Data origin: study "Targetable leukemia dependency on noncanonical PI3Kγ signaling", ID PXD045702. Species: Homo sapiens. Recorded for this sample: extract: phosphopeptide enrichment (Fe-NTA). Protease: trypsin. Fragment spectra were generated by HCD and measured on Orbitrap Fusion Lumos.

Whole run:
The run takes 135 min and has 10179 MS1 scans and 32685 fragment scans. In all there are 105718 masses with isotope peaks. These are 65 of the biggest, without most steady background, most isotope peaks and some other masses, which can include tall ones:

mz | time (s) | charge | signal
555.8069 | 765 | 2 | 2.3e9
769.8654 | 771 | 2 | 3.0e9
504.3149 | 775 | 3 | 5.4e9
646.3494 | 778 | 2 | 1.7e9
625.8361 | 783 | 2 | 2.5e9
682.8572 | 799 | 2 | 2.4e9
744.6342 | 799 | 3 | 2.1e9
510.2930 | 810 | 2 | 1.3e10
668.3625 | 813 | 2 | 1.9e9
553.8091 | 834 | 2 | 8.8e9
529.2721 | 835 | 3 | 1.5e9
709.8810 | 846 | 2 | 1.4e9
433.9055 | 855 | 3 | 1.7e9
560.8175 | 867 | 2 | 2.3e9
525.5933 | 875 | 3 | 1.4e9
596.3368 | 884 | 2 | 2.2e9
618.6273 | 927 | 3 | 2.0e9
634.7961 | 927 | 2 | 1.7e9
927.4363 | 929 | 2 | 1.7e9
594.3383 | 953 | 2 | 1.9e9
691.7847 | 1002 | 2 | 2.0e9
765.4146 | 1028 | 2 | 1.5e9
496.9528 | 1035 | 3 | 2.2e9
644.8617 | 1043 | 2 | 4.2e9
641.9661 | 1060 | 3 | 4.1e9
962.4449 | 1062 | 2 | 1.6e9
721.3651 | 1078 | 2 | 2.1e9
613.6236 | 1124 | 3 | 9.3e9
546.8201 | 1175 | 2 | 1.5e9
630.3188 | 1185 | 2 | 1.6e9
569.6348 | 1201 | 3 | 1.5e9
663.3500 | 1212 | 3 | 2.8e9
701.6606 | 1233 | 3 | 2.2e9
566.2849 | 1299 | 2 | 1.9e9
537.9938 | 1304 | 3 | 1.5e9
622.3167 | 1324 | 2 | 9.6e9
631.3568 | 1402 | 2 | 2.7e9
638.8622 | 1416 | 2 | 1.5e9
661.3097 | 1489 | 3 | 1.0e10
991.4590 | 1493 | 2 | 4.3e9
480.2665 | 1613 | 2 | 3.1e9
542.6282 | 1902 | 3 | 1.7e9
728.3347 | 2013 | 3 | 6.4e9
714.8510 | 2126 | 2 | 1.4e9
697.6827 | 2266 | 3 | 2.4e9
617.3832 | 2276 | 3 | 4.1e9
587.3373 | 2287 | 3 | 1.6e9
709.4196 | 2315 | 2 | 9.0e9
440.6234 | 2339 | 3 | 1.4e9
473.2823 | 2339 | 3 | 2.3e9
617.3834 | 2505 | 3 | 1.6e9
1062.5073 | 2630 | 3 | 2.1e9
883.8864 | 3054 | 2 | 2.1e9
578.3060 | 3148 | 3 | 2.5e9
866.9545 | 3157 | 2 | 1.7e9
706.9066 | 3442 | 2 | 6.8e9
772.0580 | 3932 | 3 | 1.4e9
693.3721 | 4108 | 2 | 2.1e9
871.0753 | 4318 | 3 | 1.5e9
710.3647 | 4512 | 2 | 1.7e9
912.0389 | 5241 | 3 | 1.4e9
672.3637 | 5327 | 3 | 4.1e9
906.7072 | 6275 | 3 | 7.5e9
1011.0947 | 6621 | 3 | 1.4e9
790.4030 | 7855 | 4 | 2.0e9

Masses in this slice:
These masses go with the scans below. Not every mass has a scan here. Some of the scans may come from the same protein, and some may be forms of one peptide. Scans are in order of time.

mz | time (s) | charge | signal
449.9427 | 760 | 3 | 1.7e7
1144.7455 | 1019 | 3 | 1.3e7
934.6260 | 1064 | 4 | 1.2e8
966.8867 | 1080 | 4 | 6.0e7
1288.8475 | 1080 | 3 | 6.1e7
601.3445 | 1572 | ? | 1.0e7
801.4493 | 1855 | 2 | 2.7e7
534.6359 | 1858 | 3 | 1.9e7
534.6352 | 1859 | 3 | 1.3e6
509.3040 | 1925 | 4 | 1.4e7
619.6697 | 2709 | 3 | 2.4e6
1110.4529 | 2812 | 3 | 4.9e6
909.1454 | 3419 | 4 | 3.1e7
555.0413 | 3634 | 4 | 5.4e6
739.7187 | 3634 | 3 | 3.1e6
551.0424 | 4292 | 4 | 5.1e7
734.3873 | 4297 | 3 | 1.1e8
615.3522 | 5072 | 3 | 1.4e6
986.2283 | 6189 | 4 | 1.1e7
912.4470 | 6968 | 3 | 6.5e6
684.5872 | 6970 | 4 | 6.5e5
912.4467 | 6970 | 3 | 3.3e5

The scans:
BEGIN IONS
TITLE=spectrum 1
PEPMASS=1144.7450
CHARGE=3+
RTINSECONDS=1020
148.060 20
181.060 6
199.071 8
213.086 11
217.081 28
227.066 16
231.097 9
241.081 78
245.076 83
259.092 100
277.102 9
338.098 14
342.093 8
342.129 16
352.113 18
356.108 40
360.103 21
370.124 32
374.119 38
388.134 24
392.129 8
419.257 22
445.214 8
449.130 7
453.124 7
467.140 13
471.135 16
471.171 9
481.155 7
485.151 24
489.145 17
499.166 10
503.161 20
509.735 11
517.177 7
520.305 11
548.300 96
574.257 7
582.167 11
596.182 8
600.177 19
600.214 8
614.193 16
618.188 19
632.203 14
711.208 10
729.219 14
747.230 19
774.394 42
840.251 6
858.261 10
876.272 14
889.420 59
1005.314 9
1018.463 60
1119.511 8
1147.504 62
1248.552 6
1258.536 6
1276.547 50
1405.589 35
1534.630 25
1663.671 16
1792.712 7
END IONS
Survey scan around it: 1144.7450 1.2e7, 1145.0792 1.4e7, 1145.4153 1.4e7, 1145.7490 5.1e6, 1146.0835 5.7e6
What it could be:
  [TMTpro]-NEPEDEEEEEEEEDEDEEEEDEDEE - 99%
Source protein: High mobility group protein B2 (HMGB2, P26583)
Peak identities:
- y2-H2O, 259.09
- b2, 548.30
- internal-ED, 245.08
- b7, 1147.50
- b6, 1018.46
- b5, 889.42
- b8, 1276.55
- b4, 774.39
- y3-H2O, 374.12
- b9, 1405.59
- internal-EEE-H2O, 370.12
- internal-ED-CO, 217.08
- b10, 1534.63
- internal-EEE, 388.13
- b1, 419.26
- internal-DED, 360.10
- y1, 148.06
- y4-H2O, 503.16
- y5-H2O, 618.19
- y6-H2O, 747.23
- internal-EDED, 489.15
- internal-PED, 342.13
- internal-ED-H2O, 227.07
- b11, 1663.67
- y7-H2O, 876.27
- a2, 520.31
- internal-EPED, 471.17
- y2, 277.10
- y8-H2O, 1005.31
- y3, 392.13
- internal-DED-H2O, 342.09
- internal-PEDEE, 600.21
- a7, 1119.51
- b12, 1792.71
- internal-EEEE, 517.18
- b8-H2O, 1258.54
- a8, 1248.55

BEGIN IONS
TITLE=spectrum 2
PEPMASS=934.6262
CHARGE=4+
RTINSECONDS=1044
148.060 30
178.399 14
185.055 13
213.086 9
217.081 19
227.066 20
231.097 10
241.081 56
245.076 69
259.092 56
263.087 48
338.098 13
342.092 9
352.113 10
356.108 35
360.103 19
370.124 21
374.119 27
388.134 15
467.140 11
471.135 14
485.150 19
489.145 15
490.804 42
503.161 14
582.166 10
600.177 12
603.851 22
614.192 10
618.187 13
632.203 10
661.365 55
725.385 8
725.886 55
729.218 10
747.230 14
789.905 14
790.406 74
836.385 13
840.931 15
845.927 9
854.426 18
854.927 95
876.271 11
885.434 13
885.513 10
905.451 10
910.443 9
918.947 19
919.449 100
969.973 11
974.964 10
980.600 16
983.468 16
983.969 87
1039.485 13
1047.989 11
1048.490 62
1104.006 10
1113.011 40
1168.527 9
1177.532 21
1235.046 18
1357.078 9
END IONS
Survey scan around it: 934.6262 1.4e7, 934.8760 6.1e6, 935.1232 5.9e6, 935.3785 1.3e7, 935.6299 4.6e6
What it could be:
  [TMTpro]-K[TMTpro]NEPEDEEEEEEEEDEDEEEEDEDE - 99%
Source protein: High mobility group protein B2 (HMGB2, P26583)
Peak identities:
- b10^2, 919.45
- b9^2, 854.93
- b11^2, 983.97
- b8^2, 790.41
- y2-H2O, 245.08
- b12^2, 1048.49
- internal-EE, 259.09
- internal-EE-H2O, 241.08
- b6^2, 661.37
- b7^2, 725.89
- y2, 263.09
- b3^2, 490.80
- b13^2, 1113.01
- y1, 148.06
- y3-H2O, 374.12
- b5^2, 603.85
- b14^2, 1177.53
- internal-EEE-H2O, 370.12
- internal-DED, 360.10
- b15^2, 1235.05
- b3, 980.60
- internal-EEE, 388.13
- y4-H2O, 489.15
- internal-EDEE, 503.16
- y6-H2O, 747.23
- y5-H2O, 618.19
- b12-H2O^2, 1039.49
- y7-H2O, 876.27
- internal-EE-CO, 231.10
- b13-H2O^2, 1104.01
- b11-H2O^2, 974.96
- internal-DED-H2O, 342.09
- b9-H2O^2, 845.93
- b14-H2O^2, 1168.53
- b10-H2O^2, 910.44
- b17^2, 1357.08

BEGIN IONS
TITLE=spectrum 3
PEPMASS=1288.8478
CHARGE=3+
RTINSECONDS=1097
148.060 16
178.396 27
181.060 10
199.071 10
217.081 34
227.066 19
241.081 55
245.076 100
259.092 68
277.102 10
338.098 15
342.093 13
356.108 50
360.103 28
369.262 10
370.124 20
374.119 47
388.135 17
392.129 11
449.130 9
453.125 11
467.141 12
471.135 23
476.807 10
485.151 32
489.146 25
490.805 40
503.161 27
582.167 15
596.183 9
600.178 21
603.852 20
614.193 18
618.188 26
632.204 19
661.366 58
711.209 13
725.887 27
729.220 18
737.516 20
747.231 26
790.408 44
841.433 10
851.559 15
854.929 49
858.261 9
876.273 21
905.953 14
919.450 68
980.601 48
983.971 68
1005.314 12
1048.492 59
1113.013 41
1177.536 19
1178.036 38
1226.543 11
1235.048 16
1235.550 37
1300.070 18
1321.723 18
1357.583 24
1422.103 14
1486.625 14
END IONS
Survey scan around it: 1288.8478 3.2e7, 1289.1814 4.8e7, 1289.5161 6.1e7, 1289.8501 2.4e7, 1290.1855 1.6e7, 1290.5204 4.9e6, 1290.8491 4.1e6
Compared with scan 2, this peptide measures about 129.05 Da heavier. Shared peaks include scan 2's b9^2, b10^2, b11^2, b12^2, b13^2, b14^2, b15^2 and y1. Shifted by that mass: scan 2's y2 to 392.13 (y3 here).
What it could be:
  [TMTpro]-K[TMTpro]NEPEDEEEEEEEEDEDEEEEDEDEE - 99%
Source protein: High mobility group protein B2 (HMGB2, P26583)
Peak identities:
- internal-ED, 245.08
- b11^2, 983.97
- y2-H2O, 259.09
- b10^2, 919.45
- b12^2, 1048.49
- b6^2, 661.37
- b9^2, 854.93
- b3, 980.60
- y3-H2O, 374.12
- b8^2, 790.41
- b13^2, 1113.01
- b3^2, 490.81
- b14^2 iso1, 1178.04
- b15^2 iso1, 1235.55
- internal-ED-CO, 217.08
- internal-DED, 360.10
- b7^2, 725.89
- y4-H2O, 503.16
- y6-H2O, 747.23
- y5-H2O, 618.19
- internal-EDED, 489.15
- y7-H2O, 876.27
- internal-EEE-H2O, 370.12
- b1, 737.52
- b5^2, 603.85
- b14^2, 1177.54
- internal-ED-H2O, 227.07
- b6, 1321.72
- internal-EEE, 388.14
- y1, 148.06
- b15^2, 1235.05
- b2, 851.56
- internal-DED-H2O, 342.09
- y8-H2O, 1005.31
- y3, 392.13
- b15-NH3^2, 1226.54
- y2, 277.10
- b1^2, 369.26

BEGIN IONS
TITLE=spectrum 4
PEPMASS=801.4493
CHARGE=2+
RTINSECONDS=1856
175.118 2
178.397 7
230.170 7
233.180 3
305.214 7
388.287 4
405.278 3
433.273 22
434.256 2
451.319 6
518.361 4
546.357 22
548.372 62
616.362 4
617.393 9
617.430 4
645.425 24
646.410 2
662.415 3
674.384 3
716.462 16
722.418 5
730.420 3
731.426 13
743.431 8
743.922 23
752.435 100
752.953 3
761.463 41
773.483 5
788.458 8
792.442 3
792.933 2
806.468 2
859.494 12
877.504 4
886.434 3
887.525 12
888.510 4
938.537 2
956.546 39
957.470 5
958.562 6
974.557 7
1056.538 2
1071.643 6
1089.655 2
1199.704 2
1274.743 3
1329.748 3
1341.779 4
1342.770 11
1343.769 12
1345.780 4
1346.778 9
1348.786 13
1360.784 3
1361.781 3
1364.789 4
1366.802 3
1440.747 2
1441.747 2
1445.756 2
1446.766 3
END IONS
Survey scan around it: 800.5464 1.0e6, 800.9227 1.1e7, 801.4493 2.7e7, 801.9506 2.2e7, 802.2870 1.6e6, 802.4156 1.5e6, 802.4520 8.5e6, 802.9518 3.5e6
What it could be:
  [TMTpro]-QLVAGNS[Phospho]PK[TMTpro] - 99%
Source protein: Ribosomal RNA processing protein 36 homolog (RRP36, Q96EU6)
Peak identities:
- y2, 548.37
- b7-H3PO4, 956.55
- b3, 645.43
- b1, 433.27
- b2, 546.36
- b4, 716.46
- b6, 887.53
- y6-H3PO4, 859.49
- y3-H3PO4, 617.39
- y5-H3PO4, 788.46
- tag ion, 305.21
- y7-H3PO4, 958.56
- y1, 451.32
- y8-H3PO4, 1071.64
- b5, 773.48
- y6, 957.47
- a3, 617.43
- a2, 518.36
- a1, 405.28
- y5, 886.43
- precursor-H2O^2, 792.44
- precursor-NH3^2, 792.93
- y7, 1056.54

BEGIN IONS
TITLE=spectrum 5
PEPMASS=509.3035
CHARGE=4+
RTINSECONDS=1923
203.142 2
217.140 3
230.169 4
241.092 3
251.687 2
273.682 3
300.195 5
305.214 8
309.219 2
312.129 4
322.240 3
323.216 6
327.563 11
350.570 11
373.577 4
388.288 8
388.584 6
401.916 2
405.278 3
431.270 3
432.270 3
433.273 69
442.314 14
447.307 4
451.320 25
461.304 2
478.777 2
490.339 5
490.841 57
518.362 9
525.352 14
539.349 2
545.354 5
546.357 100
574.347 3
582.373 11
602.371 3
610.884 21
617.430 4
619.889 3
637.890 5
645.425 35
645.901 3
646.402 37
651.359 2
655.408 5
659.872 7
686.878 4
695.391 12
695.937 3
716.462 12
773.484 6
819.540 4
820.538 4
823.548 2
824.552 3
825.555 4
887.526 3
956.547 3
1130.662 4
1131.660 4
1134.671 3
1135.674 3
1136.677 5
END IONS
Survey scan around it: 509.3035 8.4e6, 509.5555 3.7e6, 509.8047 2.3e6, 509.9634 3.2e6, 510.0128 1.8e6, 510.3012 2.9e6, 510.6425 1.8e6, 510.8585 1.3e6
Relative to scan 4, the neutral mass is about 432.30 Da heavier. Shared peaks include that scan's b1, b2, b3, b4, b5, b6 and y1.
What it could be:
  [TMTpro]-QLVAGNS[Phospho]PK[TMTpro]K[TMTpro] - 99%
Source protein: Ribosomal RNA processing protein 36 homolog (RRP36, Q96EU6)
Peak identities:
- b2, 546.36
- b1, 433.27
- y3^2, 490.84
- y7-H3PO4^2, 646.40
- b3, 645.43
- y1, 451.32
- y6-H3PO4^2, 610.88
- y2^2, 442.31
- y4-H3PO4^2, 525.35
- y7^2, 695.39
- b4, 716.46
- y5-H3PO4^2, 582.37
- y3^3, 327.56
- a2, 518.36
- tag ion, 305.21
- y6^2, 659.87
- b5, 773.48
- a3, 617.43
- y7-NH3^2, 686.88
- y8-H3PO4^2, 695.94
- a1, 405.28
- b7-H3PO4, 956.55
- b6, 887.53
- y6-NH3^2, 651.36

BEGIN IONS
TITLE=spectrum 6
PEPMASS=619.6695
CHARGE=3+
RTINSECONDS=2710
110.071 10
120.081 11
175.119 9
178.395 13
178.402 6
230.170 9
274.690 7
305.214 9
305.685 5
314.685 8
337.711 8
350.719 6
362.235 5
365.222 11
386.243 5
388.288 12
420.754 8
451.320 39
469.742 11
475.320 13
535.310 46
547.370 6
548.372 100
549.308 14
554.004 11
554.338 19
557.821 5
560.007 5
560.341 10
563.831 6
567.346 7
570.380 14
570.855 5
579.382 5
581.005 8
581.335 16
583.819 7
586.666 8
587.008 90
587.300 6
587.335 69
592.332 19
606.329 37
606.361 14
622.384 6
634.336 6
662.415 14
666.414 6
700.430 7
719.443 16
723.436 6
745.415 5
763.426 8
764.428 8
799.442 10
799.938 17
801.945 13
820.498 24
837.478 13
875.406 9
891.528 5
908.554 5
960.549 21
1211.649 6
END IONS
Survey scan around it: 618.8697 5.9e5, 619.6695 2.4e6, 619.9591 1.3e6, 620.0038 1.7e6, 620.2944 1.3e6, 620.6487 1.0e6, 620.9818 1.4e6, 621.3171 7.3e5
What it could be:
  [TMTpro]-GIMITAS[Phospho]HNPK[TMTpro] - 99%
Source protein: Phosphopentomutase (PGM2, Q96G03)
Peak identities:
- y2, 548.37
- precursor-H3PO4^3, 587.01
- y1, 451.32
- b9-H3PO4^2, 606.33
- b5, 820.50
- b7-H3PO4, 960.55
- b4, 719.44
- y3, 662.42
- b8-H3PO4^2, 549.31
- b3, 606.36
- b2, 475.32
- imm. H, 110.07
- tag ion, 305.21
- y2^2, 274.69
- b9-H3PO4, 1211.65
- b6, 891.53
- b1, 362.24

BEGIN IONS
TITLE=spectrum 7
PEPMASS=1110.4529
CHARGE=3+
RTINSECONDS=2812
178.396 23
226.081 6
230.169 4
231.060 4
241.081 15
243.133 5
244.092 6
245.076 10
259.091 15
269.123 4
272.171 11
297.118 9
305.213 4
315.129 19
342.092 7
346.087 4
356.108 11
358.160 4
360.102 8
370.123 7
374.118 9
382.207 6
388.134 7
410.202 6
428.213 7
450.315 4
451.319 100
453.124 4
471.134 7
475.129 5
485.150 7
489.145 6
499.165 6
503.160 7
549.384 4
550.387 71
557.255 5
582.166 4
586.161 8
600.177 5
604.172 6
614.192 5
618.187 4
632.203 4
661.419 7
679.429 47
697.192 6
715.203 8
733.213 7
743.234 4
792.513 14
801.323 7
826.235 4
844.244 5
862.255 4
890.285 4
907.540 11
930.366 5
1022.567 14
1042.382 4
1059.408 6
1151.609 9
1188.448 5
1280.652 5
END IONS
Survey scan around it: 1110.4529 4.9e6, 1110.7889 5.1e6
What it could be:
  ENAIEDEEEEEEEDDDEEEDDLEVK[TMTpro] - 99%
Source protein: Protein disulfide-isomerase A4 (PDIA4, P13667)
Peak identities:
- y1, 451.32
- y2, 550.39
- y3, 679.43
- b3, 315.13
- internal-EE, 259.09
- internal-EE-H2O, 241.08
- y6, 1022.57
- y4, 792.51
- y5, 907.54
- internal-EDE-H2O, 356.11
- internal-ED, 245.08
- b3-H2O, 297.12
- internal-EDE, 374.12
- y7, 1151.61
- internal-EDD, 360.10
- internal-EEE, 388.13
- internal-EDD-H2O, 342.09
- internal-EEE-H2O, 370.12
- y3-H2O, 661.42
- b4, 428.21
- b7, 801.32
- internal-EDEE, 503.16
- b9, 1059.41
- internal-EEDD, 489.15
- b4-H2O, 410.20
- b2-H2O, 226.08
- b2, 244.09
- b5, 557.26
- internal-IE, 243.13
- b10, 1188.45
- internal-EDDD, 475.13
- y8, 1280.65
- b8, 930.37
- internal-DD, 231.06
- internal-IED, 358.16
- tag ion, 305.21
- internal-DDD, 346.09
- b9-NH3, 1042.38

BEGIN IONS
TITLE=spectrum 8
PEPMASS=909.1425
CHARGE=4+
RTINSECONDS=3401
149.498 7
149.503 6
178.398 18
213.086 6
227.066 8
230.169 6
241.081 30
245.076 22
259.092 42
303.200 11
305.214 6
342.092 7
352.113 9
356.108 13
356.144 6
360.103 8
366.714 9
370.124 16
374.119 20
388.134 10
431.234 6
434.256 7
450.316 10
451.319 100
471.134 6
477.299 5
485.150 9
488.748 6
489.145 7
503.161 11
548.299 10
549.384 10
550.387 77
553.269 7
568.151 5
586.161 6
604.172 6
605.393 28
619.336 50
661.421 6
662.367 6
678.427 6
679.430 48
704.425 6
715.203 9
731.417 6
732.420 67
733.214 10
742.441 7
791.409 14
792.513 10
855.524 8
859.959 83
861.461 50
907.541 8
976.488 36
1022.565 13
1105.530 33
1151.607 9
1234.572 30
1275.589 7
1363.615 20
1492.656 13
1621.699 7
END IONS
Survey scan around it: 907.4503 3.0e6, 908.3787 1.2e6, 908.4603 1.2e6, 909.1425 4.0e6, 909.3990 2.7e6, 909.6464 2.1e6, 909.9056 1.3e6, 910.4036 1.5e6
Relative to scan 7, this peptide measures about 304.20 Da heavier. The peaks in common include scan 7's y1, y2, y3, y4, y5, y6 and y7. Moved by the same mass: that scan's b2 to 548.30, b3 to 619.34, b4 to 732.42, b5 to 861.46, b7 to 1105.53.
What it could be:
  [TMTpro]-ENAIEDEEEEEEEDDDEEEDDLEVK[TMTpro] - 99%
Source protein: Protein disulfide-isomerase A4 (PDIA4, P13667)
Peak identities:
- y1, 451.32
- y2, 550.39
- b4, 732.42
- b5, 861.46
- b3, 619.34
- y3, 679.43
- internal-EE, 259.09
- b6, 976.49
- b7, 1105.53
- b8, 1234.57
- internal-EE-H2O, 241.08
- internal-ED, 245.08
- b9, 1363.62
- internal-EDE, 374.12
- internal-EEE-H2O, 370.12
- b10, 1492.66
- internal-EDE-H2O, 356.11
- y6, 1022.57
- internal-EDEE, 503.16
- internal-EEE, 388.13
- y4, 792.51
- b2, 548.30
- y7, 1151.61
- internal-EDD, 360.10
- y5, 907.54
- internal-ED-H2O, 227.07
- internal-EDD-H2O, 342.09
- b11, 1621.70
- b1, 434.26
- internal-EEDD, 489.15
- y3-H2O, 661.42
- tag ion, 305.21
- a4, 704.43

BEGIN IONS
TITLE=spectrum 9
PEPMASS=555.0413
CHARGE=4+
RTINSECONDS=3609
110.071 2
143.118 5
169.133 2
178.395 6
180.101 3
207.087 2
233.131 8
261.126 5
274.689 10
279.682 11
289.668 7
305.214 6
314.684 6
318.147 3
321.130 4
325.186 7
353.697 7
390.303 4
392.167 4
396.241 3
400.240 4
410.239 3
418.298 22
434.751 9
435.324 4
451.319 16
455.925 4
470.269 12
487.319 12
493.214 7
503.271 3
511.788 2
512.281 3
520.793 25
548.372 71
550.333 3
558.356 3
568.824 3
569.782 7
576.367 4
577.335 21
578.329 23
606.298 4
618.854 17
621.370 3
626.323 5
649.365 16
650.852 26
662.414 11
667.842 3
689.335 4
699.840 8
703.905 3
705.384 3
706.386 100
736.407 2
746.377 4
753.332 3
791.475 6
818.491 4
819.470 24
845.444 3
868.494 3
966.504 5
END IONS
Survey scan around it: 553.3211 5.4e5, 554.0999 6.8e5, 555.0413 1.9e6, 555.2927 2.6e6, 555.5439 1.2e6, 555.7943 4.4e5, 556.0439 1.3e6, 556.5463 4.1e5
Compared with scan 6, the neutral mass is about 360.15 Da heavier. Recurring here: scan 6's y1, y2, y2^2 and y3. Moved by the same mass: that scan's b3 to 966.50 (b6 here).
What it could be:
  [TMTpro]-LC[Carbamidomethyl]AGIM[Oxidation]ITAS[Phospho]HNPK[TMTpro] - 98%
Source protein: Phosphopentomutase (PGM2, Q96G03)
Peak identities:
- b4, 706.39
- y2, 548.37
- y9-H3PO4^2, 650.85
- y7-H3PO4^2, 520.79
- b5, 819.47
- b2, 578.33
- b1, 418.30
- y8-H3PO4^2, 577.34
- y1, 451.32
- b3, 649.37
- y6-H3PO4^2, 470.27
- y3, 662.41
- y2^2, 274.69
- y5-H3PO4^2, 434.75
- internal-IM[Oxidation]-CO, 233.13
- y9^2, 699.84
- y7^2, 569.78
- tag ion, 305.21
- a5, 791.48
- y8^2, 626.32
- b6, 966.50
- internal-IM[Oxidation], 261.13
- y4^2, 400.24
- a1, 390.30
- y9-CH4SO^2, 667.84
- a3, 621.37
- a2, 550.33
- internal-GIM[Oxidation], 318.15
- y5-H3PO4, 868.49
- imm. H, 110.07

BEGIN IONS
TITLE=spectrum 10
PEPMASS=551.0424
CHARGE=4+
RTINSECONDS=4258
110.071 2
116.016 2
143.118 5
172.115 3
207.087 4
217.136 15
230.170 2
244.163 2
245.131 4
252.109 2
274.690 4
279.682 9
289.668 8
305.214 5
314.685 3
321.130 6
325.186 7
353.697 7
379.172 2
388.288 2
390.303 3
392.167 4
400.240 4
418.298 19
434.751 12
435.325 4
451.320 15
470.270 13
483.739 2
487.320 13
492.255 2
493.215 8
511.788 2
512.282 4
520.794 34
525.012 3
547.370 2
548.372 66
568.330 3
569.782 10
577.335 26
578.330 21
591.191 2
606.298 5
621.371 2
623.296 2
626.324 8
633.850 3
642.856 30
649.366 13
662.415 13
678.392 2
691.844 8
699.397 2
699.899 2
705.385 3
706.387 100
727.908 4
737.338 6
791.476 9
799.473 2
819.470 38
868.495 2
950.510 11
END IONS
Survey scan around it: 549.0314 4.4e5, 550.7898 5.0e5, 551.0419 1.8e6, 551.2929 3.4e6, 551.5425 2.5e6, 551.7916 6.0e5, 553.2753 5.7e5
Compared with scan 9, the neutral mass is about 16.00 Da lighter. Shared peaks include scan 9's b5, y1, y2, y2^2, y3, y4^2, y7^2 and y8^2. Moved by the same mass, divided by the ion's charge: scan 9's b6 to 950.51, y9^2 to 691.84.
What it could be:
  [TMTpro]-LC[Carbamidomethyl]AGIMITAS[Phospho]HNPK[TMTpro] - 99%
Source protein: Phosphopentomutase (PGM2, Q96G03)
Peak identities:
- b4, 706.39
- y2, 548.37
- b5, 819.47
- y7-H3PO4^2, 520.79
- y9-H3PO4^2, 642.86
- y8-H3PO4^2, 577.34
- b2, 578.33
- b1, 418.30
- internal-IM-CO, 217.14
- y1, 451.32
- y3, 662.42
- y6-H3PO4^2, 470.27
- b3, 649.37
- y5-H3PO4^2, 434.75
- b6, 950.51
- y7^2, 569.78
- a5, 791.48
- y9^2, 691.84
- y8^2, 626.32
- tag ion, 305.21
- y2^2, 274.69
- y4^2, 400.24
- internal-IM, 245.13
- y11-H3PO4^2, 727.91
- a1, 390.30
- y5-H3PO4, 868.50
- internal-HN, 252.11
- a3, 621.37
- y10-H3PO4^2 iso1, 699.90
- y10-H3PO4^2, 699.40
- imm. H, 110.07
- y5^2, 483.74
- y4, 799.47
- a4, 678.39

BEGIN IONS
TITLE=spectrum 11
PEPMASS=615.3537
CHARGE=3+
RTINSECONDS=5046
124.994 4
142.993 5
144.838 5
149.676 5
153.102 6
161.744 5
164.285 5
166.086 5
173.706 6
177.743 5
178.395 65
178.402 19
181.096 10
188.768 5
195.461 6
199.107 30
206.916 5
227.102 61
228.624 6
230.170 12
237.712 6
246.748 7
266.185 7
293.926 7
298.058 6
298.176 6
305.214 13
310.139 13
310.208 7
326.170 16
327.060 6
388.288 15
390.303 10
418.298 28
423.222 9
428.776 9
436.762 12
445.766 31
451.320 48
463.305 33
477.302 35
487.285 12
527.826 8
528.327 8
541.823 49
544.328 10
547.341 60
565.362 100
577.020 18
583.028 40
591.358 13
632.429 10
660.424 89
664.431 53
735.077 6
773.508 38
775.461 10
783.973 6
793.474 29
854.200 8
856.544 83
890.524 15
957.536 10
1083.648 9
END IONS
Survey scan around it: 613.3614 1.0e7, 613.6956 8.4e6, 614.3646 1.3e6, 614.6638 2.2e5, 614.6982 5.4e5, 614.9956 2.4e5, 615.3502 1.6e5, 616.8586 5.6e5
What it could be:
  [TMTpro]-IEILT[Phospho]PEVNK[TMTpro] - 99%
Source protein: Pre-mRNA-splicing factor 18 (PRPF18, Q99633)
Peak identities:
- y2, 565.36
- b3, 660.42
- b5-H3PO4, 856.54
- internal-PE, 227.10
- b2, 547.34
- y3, 664.43
- y1, 451.32
- b4, 773.51
- y5^2, 445.77
- internal-PE-CO, 199.11
- y4, 793.47
- b1, 418.30
- internal-PEV, 326.17
- y5, 890.52
- tag ion, 305.21
- y5-H2O^2, 436.76
- y6-H3PO4^2, 487.29
- a1, 390.30
- y4-H2O, 775.46
- a3, 632.43

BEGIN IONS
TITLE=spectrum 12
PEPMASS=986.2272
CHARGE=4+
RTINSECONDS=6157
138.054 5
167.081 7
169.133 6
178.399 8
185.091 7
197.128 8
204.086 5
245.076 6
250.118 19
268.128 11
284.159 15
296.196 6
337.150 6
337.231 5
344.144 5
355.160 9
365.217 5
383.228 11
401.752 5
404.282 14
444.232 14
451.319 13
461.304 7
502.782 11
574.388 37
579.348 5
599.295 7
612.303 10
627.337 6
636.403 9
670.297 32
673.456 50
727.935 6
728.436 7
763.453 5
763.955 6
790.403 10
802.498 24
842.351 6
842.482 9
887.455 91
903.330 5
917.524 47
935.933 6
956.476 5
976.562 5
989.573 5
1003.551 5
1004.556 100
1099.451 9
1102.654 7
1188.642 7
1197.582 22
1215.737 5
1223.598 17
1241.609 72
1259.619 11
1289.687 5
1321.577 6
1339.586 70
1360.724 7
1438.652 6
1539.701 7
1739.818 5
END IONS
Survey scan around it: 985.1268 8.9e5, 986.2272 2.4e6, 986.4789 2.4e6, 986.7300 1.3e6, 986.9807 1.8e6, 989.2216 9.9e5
What it could be: none found

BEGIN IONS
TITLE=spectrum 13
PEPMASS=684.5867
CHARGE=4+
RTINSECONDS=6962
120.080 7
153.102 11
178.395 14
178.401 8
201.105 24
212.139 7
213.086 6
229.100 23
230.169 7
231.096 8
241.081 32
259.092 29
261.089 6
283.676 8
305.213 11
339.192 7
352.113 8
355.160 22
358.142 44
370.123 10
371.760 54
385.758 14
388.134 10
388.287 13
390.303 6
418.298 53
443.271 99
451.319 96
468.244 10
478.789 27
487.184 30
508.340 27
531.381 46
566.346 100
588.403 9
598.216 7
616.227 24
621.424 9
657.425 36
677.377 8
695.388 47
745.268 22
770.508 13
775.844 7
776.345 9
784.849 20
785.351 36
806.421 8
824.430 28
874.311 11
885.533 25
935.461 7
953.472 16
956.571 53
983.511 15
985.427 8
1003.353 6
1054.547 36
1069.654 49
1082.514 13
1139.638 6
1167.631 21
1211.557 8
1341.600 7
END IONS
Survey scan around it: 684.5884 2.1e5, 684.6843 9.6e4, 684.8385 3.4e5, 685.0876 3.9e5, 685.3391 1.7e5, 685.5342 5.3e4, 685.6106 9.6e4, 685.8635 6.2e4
What it could be:
  [TMTpro]-ILGS[Phospho]LDALPMEEEEEEDK[TMTpro] - 99%
Source protein: Cell division cycle-associated protein 7 (CDCA7, Q9BWT1)
Peak identities:
- y2, 566.35
- y1, 451.32
- b7-H3PO4, 956.57
- b1, 418.30
- b8-H3PO4, 1069.65
- y3, 695.39
- b2, 531.38
- internal-PME, 358.14
- b7, 1054.55
- y10^2 iso1, 785.35
- b4-H3PO4, 657.43
- internal-EE-H2O, 241.08
- internal-PMEE, 487.18
- internal-EE, 259.09
- y4, 824.43
- b6-H3PO4, 885.53
- internal-PMEEE, 616.23
- internal-PM-CO, 201.11
- internal-PM, 229.10
- internal-PMEEEE, 745.27
- b8, 1167.63
- y10^2, 784.85
- y5, 953.47
- b6, 983.51
- y6, 1082.51
- b5-H3PO4, 770.51
- tag ion, 305.21
- internal-EEE-H2O, 370.12
- internal-EEE, 388.13
- b3, 588.40
- y10-H2O^2 iso1, 776.35
- internal-EE-CO, 231.10
- y2^2, 283.68
- y4-H2O, 806.42
- y3-H2O, 677.38
- y7, 1211.56
- y5-H2O, 935.46
- y3-H2O^2, 339.19
- y10-H2O^2, 775.84
- a8, 1139.64
- a1, 390.30
- internal-ME, 261.09

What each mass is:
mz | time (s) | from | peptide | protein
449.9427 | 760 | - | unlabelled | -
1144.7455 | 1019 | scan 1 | [TMTpro]-NEPEDEEEEEEEEDEDEEEEDEDEE | HMGB2
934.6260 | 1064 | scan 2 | [TMTpro]-K[TMTpro]NEPEDEEEEEEEEDEDEEEEDEDE | HMGB2
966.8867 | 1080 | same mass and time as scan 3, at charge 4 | [TMTpro]-K[TMTpro]NEPEDEEEEEEEEDEDEEEEDEDEE | HMGB2
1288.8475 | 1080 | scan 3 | [TMTpro]-K[TMTpro]NEPEDEEEEEEEEDEDEEEEDEDEE | HMGB2
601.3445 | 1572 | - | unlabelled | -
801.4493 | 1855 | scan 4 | [TMTpro]-QLVAGNS[Phospho]PK[TMTpro] | RRP36
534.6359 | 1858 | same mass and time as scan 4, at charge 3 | [TMTpro]-QLVAGNS[Phospho]PK[TMTpro] | RRP36
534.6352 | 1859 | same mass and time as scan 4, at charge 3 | [TMTpro]-QLVAGNS[Phospho]PK[TMTpro] | RRP36
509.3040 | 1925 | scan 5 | [TMTpro]-QLVAGNS[Phospho]PK[TMTpro]K[TMTpro] | RRP36
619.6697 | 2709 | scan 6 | [TMTpro]-GIMITAS[Phospho]HNPK[TMTpro] | PGM2
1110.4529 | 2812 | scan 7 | ENAIEDEEEEEEEDDDEEEDDLEVK[TMTpro] | PDIA4
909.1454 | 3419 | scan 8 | [TMTpro]-ENAIEDEEEEEEEDDDEEEDDLEVK[TMTpro] | PDIA4
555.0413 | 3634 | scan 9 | [TMTpro]-LC[Carbamidomethyl]AGIM[Oxidation]ITAS[Phospho]HNPK[TMTpro] | PGM2
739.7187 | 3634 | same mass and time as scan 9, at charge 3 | [TMTpro]-LC[Carbamidomethyl]AGIM[Oxidation]ITAS[Phospho]HNPK[TMTpro] | PGM2
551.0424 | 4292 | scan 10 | [TMTpro]-LC[Carbamidomethyl]AGIMITAS[Phospho]HNPK[TMTpro] | PGM2
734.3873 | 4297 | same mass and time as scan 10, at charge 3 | [TMTpro]-LC[Carbamidomethyl]AGIMITAS[Phospho]HNPK[TMTpro] | PGM2
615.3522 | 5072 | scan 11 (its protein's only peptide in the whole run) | [TMTpro]-IEILT[Phospho]PEVNK[TMTpro] | PRPF18 (rests on one peptide)
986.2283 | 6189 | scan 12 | unlabelled | -
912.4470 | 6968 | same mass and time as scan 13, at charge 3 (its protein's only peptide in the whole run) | [TMTpro]-ILGS[Phospho]LDALPMEEEEEEDK[TMTpro] | CDCA7 (rests on one peptide)
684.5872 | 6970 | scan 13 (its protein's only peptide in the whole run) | [TMTpro]-ILGS[Phospho]LDALPMEEEEEEDK[TMTpro] | CDCA7 (rests on one peptide)
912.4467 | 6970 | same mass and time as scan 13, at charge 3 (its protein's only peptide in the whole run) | [TMTpro]-ILGS[Phospho]LDALPMEEEEEEDK[TMTpro] | CDCA7 (rests on one peptide)

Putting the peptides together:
- Scans 1, 2 and 3: 3 peptides of High mobility group protein B2 (HMGB2, P26583). These scans cover residues 184-209 of its 209 residues.
- Scans 4 and 5: 2 peptides of Ribosomal RNA processing protein 36 homolog (RRP36, Q96EU6). These scans cover residues 67-76 of its 259 residues.
- Scans 6, 9 and 10: 2 peptides of Phosphopentomutase (PGM2, Q96G03). These scans cover residues 156-169 of its 612 residues.